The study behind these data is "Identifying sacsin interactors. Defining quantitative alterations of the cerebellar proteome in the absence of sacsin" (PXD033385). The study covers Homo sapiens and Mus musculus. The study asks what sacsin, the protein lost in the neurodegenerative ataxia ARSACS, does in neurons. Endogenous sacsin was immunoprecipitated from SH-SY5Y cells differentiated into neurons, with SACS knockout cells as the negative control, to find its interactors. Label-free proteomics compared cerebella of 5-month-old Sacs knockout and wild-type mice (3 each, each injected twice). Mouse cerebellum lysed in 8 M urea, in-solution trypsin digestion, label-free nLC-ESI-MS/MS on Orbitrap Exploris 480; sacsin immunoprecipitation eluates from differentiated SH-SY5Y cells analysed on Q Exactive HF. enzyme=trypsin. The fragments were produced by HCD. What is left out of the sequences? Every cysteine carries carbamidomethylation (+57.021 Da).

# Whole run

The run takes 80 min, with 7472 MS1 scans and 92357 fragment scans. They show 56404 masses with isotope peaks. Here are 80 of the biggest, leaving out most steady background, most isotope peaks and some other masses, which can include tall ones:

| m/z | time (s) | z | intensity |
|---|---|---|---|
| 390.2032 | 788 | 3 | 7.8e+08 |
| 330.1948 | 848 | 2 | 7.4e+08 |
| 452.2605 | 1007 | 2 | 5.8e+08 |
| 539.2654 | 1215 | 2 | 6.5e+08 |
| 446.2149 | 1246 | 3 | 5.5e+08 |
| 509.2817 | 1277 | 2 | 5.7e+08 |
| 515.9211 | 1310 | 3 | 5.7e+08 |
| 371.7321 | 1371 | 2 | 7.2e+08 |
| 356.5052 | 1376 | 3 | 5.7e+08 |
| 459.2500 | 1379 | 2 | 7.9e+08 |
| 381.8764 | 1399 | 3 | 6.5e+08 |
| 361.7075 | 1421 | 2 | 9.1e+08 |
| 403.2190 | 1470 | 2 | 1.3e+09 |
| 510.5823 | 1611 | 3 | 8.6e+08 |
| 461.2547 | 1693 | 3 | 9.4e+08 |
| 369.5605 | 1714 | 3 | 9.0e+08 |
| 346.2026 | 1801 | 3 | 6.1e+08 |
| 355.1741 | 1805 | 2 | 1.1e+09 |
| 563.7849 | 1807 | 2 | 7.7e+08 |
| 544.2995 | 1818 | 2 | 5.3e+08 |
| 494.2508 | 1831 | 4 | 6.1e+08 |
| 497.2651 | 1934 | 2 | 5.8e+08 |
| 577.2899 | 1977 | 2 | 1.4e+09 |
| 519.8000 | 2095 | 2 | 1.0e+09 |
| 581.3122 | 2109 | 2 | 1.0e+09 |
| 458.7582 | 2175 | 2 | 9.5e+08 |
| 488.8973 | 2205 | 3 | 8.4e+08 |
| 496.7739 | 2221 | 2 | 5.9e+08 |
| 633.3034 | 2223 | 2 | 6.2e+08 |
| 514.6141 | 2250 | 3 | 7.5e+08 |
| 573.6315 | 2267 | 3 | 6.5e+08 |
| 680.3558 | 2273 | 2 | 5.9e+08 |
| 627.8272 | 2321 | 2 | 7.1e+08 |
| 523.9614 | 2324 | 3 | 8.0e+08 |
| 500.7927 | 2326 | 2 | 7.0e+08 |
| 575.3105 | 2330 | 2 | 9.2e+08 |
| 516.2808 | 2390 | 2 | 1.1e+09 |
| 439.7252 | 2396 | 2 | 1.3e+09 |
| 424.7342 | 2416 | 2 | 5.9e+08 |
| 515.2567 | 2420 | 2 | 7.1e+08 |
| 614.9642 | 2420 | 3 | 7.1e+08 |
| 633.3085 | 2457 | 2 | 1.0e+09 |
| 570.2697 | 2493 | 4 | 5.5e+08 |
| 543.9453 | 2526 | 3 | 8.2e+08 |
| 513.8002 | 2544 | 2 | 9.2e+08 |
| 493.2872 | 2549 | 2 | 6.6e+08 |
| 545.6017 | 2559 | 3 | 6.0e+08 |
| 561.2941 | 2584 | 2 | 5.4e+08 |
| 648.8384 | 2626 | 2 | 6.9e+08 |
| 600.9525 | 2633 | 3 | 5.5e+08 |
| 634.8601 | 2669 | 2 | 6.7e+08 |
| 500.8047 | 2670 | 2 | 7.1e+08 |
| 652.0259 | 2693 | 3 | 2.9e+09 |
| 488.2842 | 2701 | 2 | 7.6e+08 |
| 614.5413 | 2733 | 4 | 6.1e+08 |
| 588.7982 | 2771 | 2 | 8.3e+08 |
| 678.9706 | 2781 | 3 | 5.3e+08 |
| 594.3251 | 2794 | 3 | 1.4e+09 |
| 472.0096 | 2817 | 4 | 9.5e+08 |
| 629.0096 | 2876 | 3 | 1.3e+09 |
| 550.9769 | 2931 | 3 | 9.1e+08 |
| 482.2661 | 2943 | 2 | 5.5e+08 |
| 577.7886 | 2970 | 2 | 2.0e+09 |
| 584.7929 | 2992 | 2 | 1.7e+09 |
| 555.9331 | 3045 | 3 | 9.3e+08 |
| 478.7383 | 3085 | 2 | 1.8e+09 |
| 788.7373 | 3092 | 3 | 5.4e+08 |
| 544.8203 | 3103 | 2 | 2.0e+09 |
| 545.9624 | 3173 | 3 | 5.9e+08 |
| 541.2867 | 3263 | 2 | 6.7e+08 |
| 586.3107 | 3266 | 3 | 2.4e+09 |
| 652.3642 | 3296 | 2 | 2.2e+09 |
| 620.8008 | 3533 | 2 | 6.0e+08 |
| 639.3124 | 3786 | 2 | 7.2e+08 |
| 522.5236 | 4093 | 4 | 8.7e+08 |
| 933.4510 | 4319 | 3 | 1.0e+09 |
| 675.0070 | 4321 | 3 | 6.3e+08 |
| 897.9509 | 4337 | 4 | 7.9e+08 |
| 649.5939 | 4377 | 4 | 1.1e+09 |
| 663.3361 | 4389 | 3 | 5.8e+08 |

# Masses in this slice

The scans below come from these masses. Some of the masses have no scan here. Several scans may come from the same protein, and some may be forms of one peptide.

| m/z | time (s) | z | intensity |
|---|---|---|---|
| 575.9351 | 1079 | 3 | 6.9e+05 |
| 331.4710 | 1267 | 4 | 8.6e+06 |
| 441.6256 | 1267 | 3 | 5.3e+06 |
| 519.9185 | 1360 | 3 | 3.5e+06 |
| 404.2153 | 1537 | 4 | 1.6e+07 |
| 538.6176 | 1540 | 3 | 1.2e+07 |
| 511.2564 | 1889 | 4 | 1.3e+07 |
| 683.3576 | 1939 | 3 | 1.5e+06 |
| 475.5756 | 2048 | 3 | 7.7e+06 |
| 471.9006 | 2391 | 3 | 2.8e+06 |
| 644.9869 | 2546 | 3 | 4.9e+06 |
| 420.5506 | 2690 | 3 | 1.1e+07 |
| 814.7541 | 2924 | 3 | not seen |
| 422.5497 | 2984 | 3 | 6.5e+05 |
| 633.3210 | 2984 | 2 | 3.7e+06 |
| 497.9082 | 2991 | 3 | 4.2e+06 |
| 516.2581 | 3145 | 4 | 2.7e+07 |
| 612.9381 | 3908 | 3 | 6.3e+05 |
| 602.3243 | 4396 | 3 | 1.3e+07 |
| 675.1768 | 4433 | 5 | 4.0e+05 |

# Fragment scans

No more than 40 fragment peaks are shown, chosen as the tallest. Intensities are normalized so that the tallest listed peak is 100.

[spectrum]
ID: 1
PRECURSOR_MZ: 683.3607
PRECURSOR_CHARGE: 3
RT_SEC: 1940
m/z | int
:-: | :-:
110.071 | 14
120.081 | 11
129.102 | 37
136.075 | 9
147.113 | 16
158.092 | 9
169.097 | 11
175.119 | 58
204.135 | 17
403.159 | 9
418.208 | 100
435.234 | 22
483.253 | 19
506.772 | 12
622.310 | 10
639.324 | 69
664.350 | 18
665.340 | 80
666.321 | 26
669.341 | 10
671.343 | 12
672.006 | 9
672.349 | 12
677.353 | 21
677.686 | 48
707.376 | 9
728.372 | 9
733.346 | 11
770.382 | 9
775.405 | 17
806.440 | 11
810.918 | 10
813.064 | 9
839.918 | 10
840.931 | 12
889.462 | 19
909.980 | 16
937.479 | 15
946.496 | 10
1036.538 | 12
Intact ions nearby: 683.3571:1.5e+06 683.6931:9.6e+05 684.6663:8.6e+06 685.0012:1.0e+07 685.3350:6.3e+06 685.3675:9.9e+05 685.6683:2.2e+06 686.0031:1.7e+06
Peak annotations: 639.32: b6-18, 175.12: y1, 677.69: parent-17^3, 677.35: parent-18^3, 889.46: y16^2, 775.41: y14^2, 937.48: b17^2, 1036.54: y9, 506.77: b9^2, 671.34: b12^2, 120.08: imm F, 806.44: y7, 839.92: y15^2, 728.37: b7, 707.38: y6, 158.09: y1-17
Candidate: NRVESAAQRTEVLQGFSR
ID confidence: 90%
Other possibilities: none close
Source protein: Rap1 GTPase-activating protein 1 (Rap1gap, A2ALS5)

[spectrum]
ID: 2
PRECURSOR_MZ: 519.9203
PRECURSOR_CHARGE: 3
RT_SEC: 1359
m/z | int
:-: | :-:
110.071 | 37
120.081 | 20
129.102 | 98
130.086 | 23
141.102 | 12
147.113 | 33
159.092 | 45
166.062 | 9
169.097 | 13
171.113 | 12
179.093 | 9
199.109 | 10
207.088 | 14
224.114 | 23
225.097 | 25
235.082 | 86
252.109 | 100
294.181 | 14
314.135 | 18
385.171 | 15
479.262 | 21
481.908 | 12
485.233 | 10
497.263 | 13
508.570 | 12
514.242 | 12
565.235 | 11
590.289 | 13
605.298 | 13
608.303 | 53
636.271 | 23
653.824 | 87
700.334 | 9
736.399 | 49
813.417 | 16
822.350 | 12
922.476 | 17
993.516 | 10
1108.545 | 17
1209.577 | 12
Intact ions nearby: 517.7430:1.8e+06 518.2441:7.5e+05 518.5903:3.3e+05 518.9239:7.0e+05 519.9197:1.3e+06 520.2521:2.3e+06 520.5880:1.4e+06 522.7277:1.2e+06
Peak annotations: 252.11: b2, 129.10: y1-18, 653.82: y11^2, 235.08: b2-17, 608.30: y5, 736.40: y6, 159.09: imm W, 110.07: imm H, 147.11: y1, 130.09: y1-17, 224.11: a2, 636.27: b6, 479.26: y4, 120.08: imm F, 314.14: internal PTD, 1108.55: y9, 922.48: y7, 385.17: internal PTDA, 294.18: y2, 590.29: y5-18, 605.30: y10^2, 497.26: y8^2, 1209.58: y10, 822.35: b7, 171.11: internal PT-28, 481.91: y12^3, 514.24: parent-17^3, 565.24: b5, 199.11: internal PT, 993.52: y8
Candidate: NHPTDAWKEGQFK
ID confidence: 99%
Other possibilities: none close
Source protein: Clathrin heavy chain 1 (Cltc, Q68FD5)

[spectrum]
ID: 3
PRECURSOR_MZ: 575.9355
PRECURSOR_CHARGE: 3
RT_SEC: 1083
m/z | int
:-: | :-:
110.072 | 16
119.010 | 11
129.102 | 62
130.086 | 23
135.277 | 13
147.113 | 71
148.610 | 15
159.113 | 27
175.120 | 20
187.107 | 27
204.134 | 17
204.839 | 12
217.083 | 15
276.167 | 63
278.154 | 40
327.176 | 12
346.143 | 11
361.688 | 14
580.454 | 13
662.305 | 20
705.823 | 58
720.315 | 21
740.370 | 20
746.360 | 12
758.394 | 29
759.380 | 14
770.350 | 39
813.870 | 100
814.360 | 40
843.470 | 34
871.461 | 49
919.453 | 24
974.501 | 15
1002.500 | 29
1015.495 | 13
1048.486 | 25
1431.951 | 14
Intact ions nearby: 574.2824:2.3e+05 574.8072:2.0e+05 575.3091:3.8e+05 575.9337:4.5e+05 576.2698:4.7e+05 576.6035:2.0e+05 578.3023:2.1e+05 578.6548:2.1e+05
Peak annotations: 813.87: y15^2, 147.11: y1, 129.10: y1-18, 705.82: y13^2, 770.35: y14^2, 159.11: a2, 187.11: b2, 1048.49: y10, 919.45: y9, 130.09: y1-17, 720.32: y7, 662.31: y12^2, 204.13: y2, 217.08: internal SE
Candidate: VSESFQEAKDDSAQGK
ID confidence: 99%
Other possibilities: none close
Source protein: Transcription factor A, mitochondrial (Tfam, P40630)

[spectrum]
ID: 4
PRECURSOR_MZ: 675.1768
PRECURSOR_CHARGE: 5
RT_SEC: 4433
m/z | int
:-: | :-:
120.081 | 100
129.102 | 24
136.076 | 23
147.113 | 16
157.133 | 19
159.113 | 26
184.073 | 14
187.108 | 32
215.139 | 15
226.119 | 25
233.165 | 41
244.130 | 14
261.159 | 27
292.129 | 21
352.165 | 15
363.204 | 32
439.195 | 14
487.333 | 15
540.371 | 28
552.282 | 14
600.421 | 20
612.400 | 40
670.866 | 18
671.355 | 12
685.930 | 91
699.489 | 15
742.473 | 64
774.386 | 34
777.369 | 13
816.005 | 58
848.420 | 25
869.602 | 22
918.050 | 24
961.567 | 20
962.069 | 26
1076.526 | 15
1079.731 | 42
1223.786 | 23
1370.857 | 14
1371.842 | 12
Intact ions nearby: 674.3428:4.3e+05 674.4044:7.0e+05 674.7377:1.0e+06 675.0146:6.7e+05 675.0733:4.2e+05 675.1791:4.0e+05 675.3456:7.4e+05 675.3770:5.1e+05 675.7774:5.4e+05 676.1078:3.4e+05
Peak annotations: 120.08: imm F, 848.42: b7-17, 136.08: imm Y, 157.13: a2, 670.87: y11^2
Candidate: AIQFYLEFKPLLLNDLLM[Oxidation]VLSPRLDHTR
ID confidence: 60%
Other possibilities: none close
Source protein: Clathrin heavy chain 1 (Cltc, Q68FD5), if the peptide is right

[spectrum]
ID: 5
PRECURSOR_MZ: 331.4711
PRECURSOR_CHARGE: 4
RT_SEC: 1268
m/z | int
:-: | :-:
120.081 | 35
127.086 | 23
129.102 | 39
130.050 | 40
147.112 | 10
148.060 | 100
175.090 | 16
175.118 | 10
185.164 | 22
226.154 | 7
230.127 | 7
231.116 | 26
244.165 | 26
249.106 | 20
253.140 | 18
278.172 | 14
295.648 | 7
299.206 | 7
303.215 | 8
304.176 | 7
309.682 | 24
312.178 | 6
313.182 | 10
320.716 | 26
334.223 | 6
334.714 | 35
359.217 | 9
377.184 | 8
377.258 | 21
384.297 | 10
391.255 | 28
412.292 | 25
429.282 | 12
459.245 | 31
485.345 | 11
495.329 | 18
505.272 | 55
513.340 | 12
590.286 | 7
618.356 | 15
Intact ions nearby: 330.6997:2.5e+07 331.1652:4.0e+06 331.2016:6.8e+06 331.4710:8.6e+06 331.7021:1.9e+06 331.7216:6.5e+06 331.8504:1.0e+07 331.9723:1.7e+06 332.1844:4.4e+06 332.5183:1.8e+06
Peak annotations: 129.10: y1-18, 334.71: b5^2, 391.26: b6^2, 244.17: y2, 278.17: b4^2, 429.28: y4, 147.11: y1, 226.15: y2-18
Candidate: RRELILLGKPK
ID confidence: 99%
Other possibilities: none close
Source protein: Transcription factor A, mitochondrial (Tfam, P40630)

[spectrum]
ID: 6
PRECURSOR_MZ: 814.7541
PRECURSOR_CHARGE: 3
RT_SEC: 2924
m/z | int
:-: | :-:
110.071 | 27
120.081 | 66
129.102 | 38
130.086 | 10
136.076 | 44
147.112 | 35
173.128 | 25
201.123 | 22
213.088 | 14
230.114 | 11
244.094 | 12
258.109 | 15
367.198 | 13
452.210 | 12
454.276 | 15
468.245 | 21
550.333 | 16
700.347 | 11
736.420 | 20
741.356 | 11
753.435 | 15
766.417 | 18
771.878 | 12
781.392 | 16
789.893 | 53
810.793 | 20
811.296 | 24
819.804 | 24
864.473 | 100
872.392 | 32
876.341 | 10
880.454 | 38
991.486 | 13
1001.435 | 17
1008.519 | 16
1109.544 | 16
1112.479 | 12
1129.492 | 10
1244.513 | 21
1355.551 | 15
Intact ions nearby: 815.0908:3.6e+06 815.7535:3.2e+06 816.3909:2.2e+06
Peak annotations: 864.47: b7, 789.89: y15^2, 136.08: imm Y, 880.45: y8, 129.10: y1-18, 147.11: y1, 110.07: imm H, 173.13: a2, 201.12: b2, 468.25: y4, 736.42: b6, 766.42: y7, 550.33: b5, 781.39: y15-17^2, 1008.52: y9, 1109.54: y10, 367.20: y3, 991.49: y9-17, 741.36: y14^2, 230.11: internal TQ, 130.09: y1-17
Candidate: SIVIHWQPPSSTTQNGQITGYK
ID confidence: 99%
Other possibilities: none close
Source protein: Neogenin (Neo1, P97798)

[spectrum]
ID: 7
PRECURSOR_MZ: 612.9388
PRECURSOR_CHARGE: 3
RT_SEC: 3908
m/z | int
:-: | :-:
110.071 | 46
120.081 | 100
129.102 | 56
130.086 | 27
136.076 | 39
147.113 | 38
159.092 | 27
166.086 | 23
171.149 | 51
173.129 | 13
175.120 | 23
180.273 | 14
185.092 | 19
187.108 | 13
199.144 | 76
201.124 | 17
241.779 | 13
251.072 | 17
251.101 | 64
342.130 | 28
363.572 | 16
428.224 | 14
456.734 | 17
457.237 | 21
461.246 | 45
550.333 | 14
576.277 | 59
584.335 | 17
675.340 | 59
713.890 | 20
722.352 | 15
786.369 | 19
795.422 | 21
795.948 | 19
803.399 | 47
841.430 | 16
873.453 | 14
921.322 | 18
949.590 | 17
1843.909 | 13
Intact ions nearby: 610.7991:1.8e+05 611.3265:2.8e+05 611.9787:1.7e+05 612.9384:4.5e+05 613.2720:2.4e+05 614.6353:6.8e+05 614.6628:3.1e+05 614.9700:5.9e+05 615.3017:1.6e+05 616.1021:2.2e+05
Peak annotations: 251.10: a2, 675.34: y7, 576.28: y6, 803.40: y8, 461.25: y5, 136.08: imm Y, 342.13: internal DPE, 159.09: imm W, 175.12: y1, 786.37: y8-17, 921.32: b7, 722.35: y13^2
Candidate: DYDPEDWLQVDGATGR
ID confidence: 90%
Other possibilities: none close
Source protein: Cadherin-15 (Cdh15, P33146)

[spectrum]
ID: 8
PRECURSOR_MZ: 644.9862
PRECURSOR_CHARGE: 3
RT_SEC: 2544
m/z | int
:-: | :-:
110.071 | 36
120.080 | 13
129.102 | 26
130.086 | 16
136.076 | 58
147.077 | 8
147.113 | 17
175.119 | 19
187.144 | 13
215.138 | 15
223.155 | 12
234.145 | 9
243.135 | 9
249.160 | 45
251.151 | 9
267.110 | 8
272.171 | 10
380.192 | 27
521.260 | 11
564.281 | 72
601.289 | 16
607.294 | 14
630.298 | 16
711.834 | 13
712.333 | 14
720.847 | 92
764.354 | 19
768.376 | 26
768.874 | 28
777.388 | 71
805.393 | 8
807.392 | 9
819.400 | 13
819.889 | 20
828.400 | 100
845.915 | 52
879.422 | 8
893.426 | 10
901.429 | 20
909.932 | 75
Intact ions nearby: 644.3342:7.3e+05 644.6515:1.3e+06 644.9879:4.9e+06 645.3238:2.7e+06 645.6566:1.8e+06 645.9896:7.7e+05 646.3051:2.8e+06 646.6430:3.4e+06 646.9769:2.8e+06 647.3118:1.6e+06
Peak annotations: 720.85: y12^2, 564.28: y14^3, 777.39: y13^2, 136.08: imm Y, 845.92: y14^2, 110.07: imm H, 768.87: y13-17^2, 380.19: b3, 768.38: y13-18^2, 901.43: y15-18^2, 175.12: y1, 215.14: a2, 712.33: y12-17^2, 607.29: y15^3, 120.08: imm F, 223.16: internal HI-28, 521.26: y8^2, 243.14: b2, 251.15: internal HI, 267.11: internal EH
Candidate: IEHIGNLDRAYEFAER
ID confidence: 80%
Other possibilities: none close
Source protein: Clathrin heavy chain 1 (Cltc, Q68FD5) (or a close relative), if the peptide is right

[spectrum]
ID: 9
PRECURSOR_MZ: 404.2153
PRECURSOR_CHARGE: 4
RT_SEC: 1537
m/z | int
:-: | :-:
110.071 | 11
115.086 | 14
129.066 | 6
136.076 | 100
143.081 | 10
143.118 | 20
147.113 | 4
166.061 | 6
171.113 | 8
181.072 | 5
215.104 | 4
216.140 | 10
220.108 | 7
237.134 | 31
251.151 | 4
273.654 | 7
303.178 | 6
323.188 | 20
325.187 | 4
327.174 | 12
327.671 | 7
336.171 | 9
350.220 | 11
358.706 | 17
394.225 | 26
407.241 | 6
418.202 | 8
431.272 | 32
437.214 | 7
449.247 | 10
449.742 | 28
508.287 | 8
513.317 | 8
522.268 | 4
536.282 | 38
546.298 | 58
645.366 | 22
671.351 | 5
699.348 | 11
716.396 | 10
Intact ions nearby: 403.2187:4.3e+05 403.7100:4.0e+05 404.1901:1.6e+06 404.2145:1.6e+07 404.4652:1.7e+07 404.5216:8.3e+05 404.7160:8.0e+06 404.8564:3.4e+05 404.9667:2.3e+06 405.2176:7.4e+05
Peak annotations: 136.08: imm Y, 546.30: y5, 536.28: b5, 431.27: y4, 237.13: b2, 449.74: y9-17^2, 394.23: y8^2, 645.37: y6, 323.19: y6^2, 143.12: internal LG-28, 358.71: y7^2, 115.09: internal AA-28, 350.22: b3, 699.35: b6, 110.07: imm H, 216.14: y4^2, 143.08: internal AA, 449.25: y9-18^2, 508.29: a5, 171.11: internal LG, 437.21: internal HLGE, 273.65: y5^2, 407.24: b4, 129.07: internal GA, 671.35: a6, 147.11: y1, 251.15: internal HL, 215.10: internal VD
Candidate: VHLGEYQAAVDGARK
ID confidence: 99%
Other possibilities: none close
Source protein: Clathrin heavy chain 1 (Cltc, Q68FD5)

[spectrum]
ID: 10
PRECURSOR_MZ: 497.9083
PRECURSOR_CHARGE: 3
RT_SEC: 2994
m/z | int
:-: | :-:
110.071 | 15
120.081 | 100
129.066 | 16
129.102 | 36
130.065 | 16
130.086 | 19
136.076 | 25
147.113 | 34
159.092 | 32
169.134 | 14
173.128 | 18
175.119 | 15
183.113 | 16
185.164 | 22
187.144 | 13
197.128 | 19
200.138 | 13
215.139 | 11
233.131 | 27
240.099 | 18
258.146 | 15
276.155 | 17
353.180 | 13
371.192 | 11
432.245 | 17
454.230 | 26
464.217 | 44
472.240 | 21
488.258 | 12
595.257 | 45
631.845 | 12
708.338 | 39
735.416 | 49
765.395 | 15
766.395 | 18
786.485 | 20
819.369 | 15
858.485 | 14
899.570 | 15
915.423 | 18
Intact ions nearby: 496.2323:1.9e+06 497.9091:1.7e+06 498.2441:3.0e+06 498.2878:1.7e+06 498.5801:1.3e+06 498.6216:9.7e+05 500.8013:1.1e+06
Peak annotations: 595.26: y5, 464.22: y4, 708.34: y6, 129.10: y1-18, 147.11: y1, 454.23: b4-18, 472.24: b4, 130.09: y1-17, 240.10: b2-18, 276.16: y2, 819.37: y7-17, 258.15: y2-18, 353.18: b3-18, 371.19: b3
Candidate: EQLTPSQLMGMEK
ID confidence: 99%
Other possibilities: none close
Source protein: Transcription factor A, mitochondrial (Tfam, P40630)

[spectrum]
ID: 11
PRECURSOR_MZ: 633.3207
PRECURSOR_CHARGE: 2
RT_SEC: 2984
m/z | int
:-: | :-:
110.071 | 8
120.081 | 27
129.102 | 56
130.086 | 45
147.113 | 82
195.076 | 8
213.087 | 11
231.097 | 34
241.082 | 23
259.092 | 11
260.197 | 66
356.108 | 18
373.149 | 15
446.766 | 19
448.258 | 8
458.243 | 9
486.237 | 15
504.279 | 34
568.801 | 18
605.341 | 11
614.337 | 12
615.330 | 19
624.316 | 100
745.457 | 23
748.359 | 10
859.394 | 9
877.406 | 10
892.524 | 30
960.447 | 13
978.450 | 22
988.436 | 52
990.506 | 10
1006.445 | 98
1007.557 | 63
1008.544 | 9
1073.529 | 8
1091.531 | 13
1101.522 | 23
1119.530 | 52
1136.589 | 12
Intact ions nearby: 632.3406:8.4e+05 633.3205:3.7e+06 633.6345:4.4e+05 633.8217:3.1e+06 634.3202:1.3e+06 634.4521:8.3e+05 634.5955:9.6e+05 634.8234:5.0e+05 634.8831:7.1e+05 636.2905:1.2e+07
Peak annotations: 624.32: parent-18^2, 1006.45: b8, 147.11: y1, 260.20: y2, 1007.56: y8, 129.10: y1-18, 988.44: b8-18, 1119.53: b9, 130.09: y1-17, 504.28: y8^2, 231.10: a2, 892.52: y7, 120.08: imm F, 745.46: y6, 241.08: b2-18, 1101.52: b9-18, 978.45: a8, 446.77: y7^2, 568.80: y9^2, 356.11: b3-18, 1091.53: a9, 1136.59: y9, 259.09: b2, 877.41: b7, 859.39: b7-18
Candidate: EEDFIRSELK
ID confidence: 99%
Other possibilities: none close
Source protein: Coactosin-like protein (Cotl1, Q9CQI6)

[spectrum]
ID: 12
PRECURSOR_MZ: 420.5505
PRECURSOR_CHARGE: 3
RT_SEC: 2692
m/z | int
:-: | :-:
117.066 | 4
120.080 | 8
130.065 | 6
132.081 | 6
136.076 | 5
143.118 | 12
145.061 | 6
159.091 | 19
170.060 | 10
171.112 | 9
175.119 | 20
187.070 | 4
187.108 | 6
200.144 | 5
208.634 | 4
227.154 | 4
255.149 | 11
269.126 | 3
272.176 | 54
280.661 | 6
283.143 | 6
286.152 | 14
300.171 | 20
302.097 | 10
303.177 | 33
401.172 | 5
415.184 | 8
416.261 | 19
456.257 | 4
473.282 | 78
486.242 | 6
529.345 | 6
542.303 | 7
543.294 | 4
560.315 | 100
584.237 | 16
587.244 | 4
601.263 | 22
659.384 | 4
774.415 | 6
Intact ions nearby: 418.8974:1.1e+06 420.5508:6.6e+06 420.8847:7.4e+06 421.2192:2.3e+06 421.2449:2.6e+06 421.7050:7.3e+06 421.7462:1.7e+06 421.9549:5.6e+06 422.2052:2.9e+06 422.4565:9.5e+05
Peak annotations: 560.32: y5, 473.28: y4, 272.18: a2, 303.18: y2, 601.26: b5, 300.17: b2, 175.12: y1, 159.09: imm W, 416.26: y3, 286.15: y2-17, 143.12: internal IG-28, 302.10: internal GED, 171.11: internal IG, 415.18: internal IGED, 542.30: y5-18, 187.11: internal VS, 145.06: internal SG, 774.42: y7, 280.66: y5^2, 543.29: y5-17, 208.63: y3^2, 659.38: y6, 456.26: y4-17, 187.07: internal GE, 117.07: internal SG-28
Candidate: WIGEDVSGLQR
ID confidence: 99%
Other possibilities: none close
Source protein: Coactosin-like protein (Cotl1, Q9CQI6)

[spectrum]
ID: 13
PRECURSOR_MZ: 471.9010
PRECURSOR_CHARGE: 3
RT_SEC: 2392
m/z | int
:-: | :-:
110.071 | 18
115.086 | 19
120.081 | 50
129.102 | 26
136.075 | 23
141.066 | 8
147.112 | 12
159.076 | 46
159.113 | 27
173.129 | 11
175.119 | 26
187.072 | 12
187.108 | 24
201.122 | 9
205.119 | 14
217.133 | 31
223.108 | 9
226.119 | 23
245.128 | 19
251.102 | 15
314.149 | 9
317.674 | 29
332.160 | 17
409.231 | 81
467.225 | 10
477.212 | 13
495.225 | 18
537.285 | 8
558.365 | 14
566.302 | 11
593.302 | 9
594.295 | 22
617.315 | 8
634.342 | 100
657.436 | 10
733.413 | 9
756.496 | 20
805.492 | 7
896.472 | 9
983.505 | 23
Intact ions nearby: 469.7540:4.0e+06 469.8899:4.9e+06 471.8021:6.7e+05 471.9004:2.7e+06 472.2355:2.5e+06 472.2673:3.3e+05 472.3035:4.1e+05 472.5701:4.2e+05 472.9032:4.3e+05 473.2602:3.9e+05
Peak annotations: 634.34: y5, 409.23: y3, 120.08: imm F, 159.08: a2, 217.13: internal PF-28, 317.67: y5^2, 175.12: y1, 136.08: imm Y, 226.12: internal PQ, 983.51: y8, 594.30: internal PFSYV, 245.13: internal PF, 110.07: imm H, 495.23: internal PFSY, 332.16: internal PFS, 251.10: internal SY, 205.12: y3^2, 187.07: b2, 896.47: y7, 733.41: y6, 314.15: internal PFS-18, 223.11: internal SY-28, 617.32: y5-17, 537.29: y4
Candidate: DAPFSYVPQPHR
ID confidence: 99%
Other possibilities: none close
Source protein: Cadherin-15 (Cdh15, P33146)

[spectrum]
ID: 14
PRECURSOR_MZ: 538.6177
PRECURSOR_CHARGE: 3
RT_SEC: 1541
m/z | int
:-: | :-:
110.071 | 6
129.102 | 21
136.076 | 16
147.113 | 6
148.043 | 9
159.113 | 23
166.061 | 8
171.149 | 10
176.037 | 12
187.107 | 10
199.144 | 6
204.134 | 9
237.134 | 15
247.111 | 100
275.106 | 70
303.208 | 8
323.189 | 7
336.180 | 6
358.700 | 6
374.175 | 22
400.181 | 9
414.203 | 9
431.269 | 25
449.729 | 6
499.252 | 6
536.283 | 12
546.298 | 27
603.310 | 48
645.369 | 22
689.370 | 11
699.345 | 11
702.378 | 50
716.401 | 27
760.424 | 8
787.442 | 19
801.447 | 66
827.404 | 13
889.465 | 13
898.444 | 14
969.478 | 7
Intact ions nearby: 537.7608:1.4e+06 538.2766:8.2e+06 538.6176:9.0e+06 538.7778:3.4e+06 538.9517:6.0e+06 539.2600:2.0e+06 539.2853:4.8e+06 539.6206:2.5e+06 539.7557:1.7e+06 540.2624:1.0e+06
Same neutral mass as scan 9, at another charge and at about the same time. Recurring here: scan 9's b5, b6, y1, y4, y5, y6, y6^2 and y7^2.
Peak annotations: 546.30: y5, 716.40: y7, 431.27: y4, 645.37: y6, 129.10: y1-18, 787.44: y8, 136.08: imm Y, 237.13: b2, 898.44: b8, 827.40: b7, 536.28: b5, 699.35: b6, 689.37: y13^2, 414.20: b7^2, 303.21: y2, 969.48: b9, 323.19: y6^2, 449.73: b8^2, 358.70: y7^2, 147.11: y1, 110.07: imm H
Candidate: VHLGEYQAAVDGARK
ID confidence: 99%
Other possibilities: none close
Source protein: Clathrin heavy chain 1 (Cltc, Q68FD5)

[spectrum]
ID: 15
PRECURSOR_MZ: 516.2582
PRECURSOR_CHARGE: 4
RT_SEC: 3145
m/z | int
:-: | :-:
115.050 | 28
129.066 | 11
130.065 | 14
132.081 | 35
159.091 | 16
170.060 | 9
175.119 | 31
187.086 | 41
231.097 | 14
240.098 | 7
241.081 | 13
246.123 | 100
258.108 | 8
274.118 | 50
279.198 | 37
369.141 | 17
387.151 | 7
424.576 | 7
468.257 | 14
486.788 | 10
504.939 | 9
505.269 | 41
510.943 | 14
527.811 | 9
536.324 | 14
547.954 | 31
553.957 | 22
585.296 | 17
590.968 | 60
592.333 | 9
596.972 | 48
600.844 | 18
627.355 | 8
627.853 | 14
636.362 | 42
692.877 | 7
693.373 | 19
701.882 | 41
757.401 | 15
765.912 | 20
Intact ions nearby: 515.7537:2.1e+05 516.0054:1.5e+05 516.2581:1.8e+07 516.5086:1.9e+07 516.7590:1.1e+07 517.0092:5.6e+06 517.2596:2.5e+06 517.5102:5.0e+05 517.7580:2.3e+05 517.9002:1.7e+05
Peak annotations: 246.12: a2, 274.12: b2, 596.97: y15^3, 636.36: y11^2, 701.88: y12^2, 279.20: y4^2, 175.12: y1, 553.96: y14^3, 765.91: y13^2, 693.37: y12-17^2, 600.84: y10^2, 369.14: internal EEQ-18, 159.09: imm W, 757.40: y13-17^2, 510.94: y13^3, 627.85: y11-17^2, 536.32: y9^2, 468.26: y12^3, 486.79: y8^2, 592.33: y10-17^2, 527.81: y9-17^2, 258.11: internal EQ, 627.36: y11-18^2, 387.15: internal EEQ, 424.58: y11^3, 692.88: y12-18^2, 240.10: internal EQ-18
Candidate: SWEEQMAEVGRSDLIRR
ID confidence: 99%
Other possibilities: none close
Source protein: Transcription factor A, mitochondrial (Tfam, P40630)

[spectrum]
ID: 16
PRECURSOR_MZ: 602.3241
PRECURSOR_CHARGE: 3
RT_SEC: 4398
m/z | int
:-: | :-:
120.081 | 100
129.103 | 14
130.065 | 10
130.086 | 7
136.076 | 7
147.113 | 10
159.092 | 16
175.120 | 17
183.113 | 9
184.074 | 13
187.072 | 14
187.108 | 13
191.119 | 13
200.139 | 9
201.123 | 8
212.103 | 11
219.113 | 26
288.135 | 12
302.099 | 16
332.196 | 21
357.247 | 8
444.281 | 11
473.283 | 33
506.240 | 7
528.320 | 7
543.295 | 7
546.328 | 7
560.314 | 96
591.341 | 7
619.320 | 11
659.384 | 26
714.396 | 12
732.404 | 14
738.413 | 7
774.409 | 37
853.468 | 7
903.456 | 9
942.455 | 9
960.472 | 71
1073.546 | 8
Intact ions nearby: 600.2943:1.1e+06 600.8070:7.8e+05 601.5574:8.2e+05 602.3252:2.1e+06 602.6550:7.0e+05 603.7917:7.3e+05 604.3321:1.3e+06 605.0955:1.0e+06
Compared with scan 12, the neutral mass is about 545.32 Da heavier. The peaks in common include scan 12's y1, y4, y5, y6 and y7.
Peak annotations: 120.08: imm F, 560.31: y5, 960.47: y9, 774.41: y7, 473.28: y4, 219.11: b2, 659.38: y6, 332.20: b3, 175.12: y1, 159.09: imm W, 302.10: internal GED, 732.40: b6, 187.07: internal GE, 191.12: a2, 187.11: internal VS, 714.40: b6-18, 288.14: internal TW, 903.46: y8, 942.46: y9-18, 1073.55: y10, 528.32: b5-18, 546.33: b5, 543.30: y5-17
Candidate: FALITWIGEDVSGLQR
ID confidence: 99%
Other possibilities: none close
Source protein: Coactosin-like protein (Cotl1, Q9CQI6)

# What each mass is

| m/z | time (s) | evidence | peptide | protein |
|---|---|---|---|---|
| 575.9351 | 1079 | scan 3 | VSESFQEAKDDSAQGK | Tfam |
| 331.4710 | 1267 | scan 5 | RRELILLGKPK | Tfam |
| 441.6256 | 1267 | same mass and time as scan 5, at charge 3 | RRELILLGKPK | Tfam |
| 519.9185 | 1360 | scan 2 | NHPTDAWKEGQFK | Cltc |
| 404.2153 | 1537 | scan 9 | VHLGEYQAAVDGARK | Cltc |
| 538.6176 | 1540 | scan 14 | VHLGEYQAAVDGARK | Cltc |
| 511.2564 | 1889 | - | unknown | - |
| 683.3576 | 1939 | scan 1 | NRVESAAQRTEVLQGFSR | Rap1gap |
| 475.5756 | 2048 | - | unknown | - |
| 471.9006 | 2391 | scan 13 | DAPFSYVPQPHR | Cdh15 |
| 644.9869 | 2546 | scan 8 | IEHIGNLDRAYEFAER (uncertain) | Cltc (or a close relative), if the peptide is right |
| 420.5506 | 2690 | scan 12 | WIGEDVSGLQR | Cotl1 |
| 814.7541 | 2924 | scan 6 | SIVIHWQPPSSTTQNGQITGYK | Neo1 |
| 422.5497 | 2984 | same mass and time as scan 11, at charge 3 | EEDFIRSELK | Cotl1 |
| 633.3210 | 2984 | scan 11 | EEDFIRSELK | Cotl1 |
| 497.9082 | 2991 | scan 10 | EQLTPSQLMGMEK | Tfam |
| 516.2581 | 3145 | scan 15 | SWEEQMAEVGRSDLIRR | Tfam |
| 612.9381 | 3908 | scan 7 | DYDPEDWLQVDGATGR | Cdh15 |
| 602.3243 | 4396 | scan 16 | FALITWIGEDVSGLQR | Cotl1 |
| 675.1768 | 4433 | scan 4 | AIQFYLEFKPLLLNDLLM[Oxidation]VLSPRLDHTR (uncertain) | Cltc, if the peptide is right |

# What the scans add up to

- Scans 2, 9 and 14: 2 peptides of Clathrin heavy chain 1 (Cltc, Q68FD5). These scans cover residues 1232-1246 and 1380-1392 of its 1675 residues. Scans 4 and 8 may belong here too.
- Scans 3, 5, 10 and 15: 4 peptides of Transcription factor A, mitochondrial (Tfam, P40630). These scans cover residues 118-130, 145-155, 165-180 and 216-232 of its 243 residues.
- Scans 7 and 13: 2 peptides of Cadherin-15 (Cdh15, P33146). These scans cover residues 414-429 and 692-703 of its 784 residues.
- Scans 11, 12 and 16: 3 peptides of Coactosin-like protein (Cotl1, Q9CQI6). These scans cover residues 76-91 and 121-130 of its 142 residues.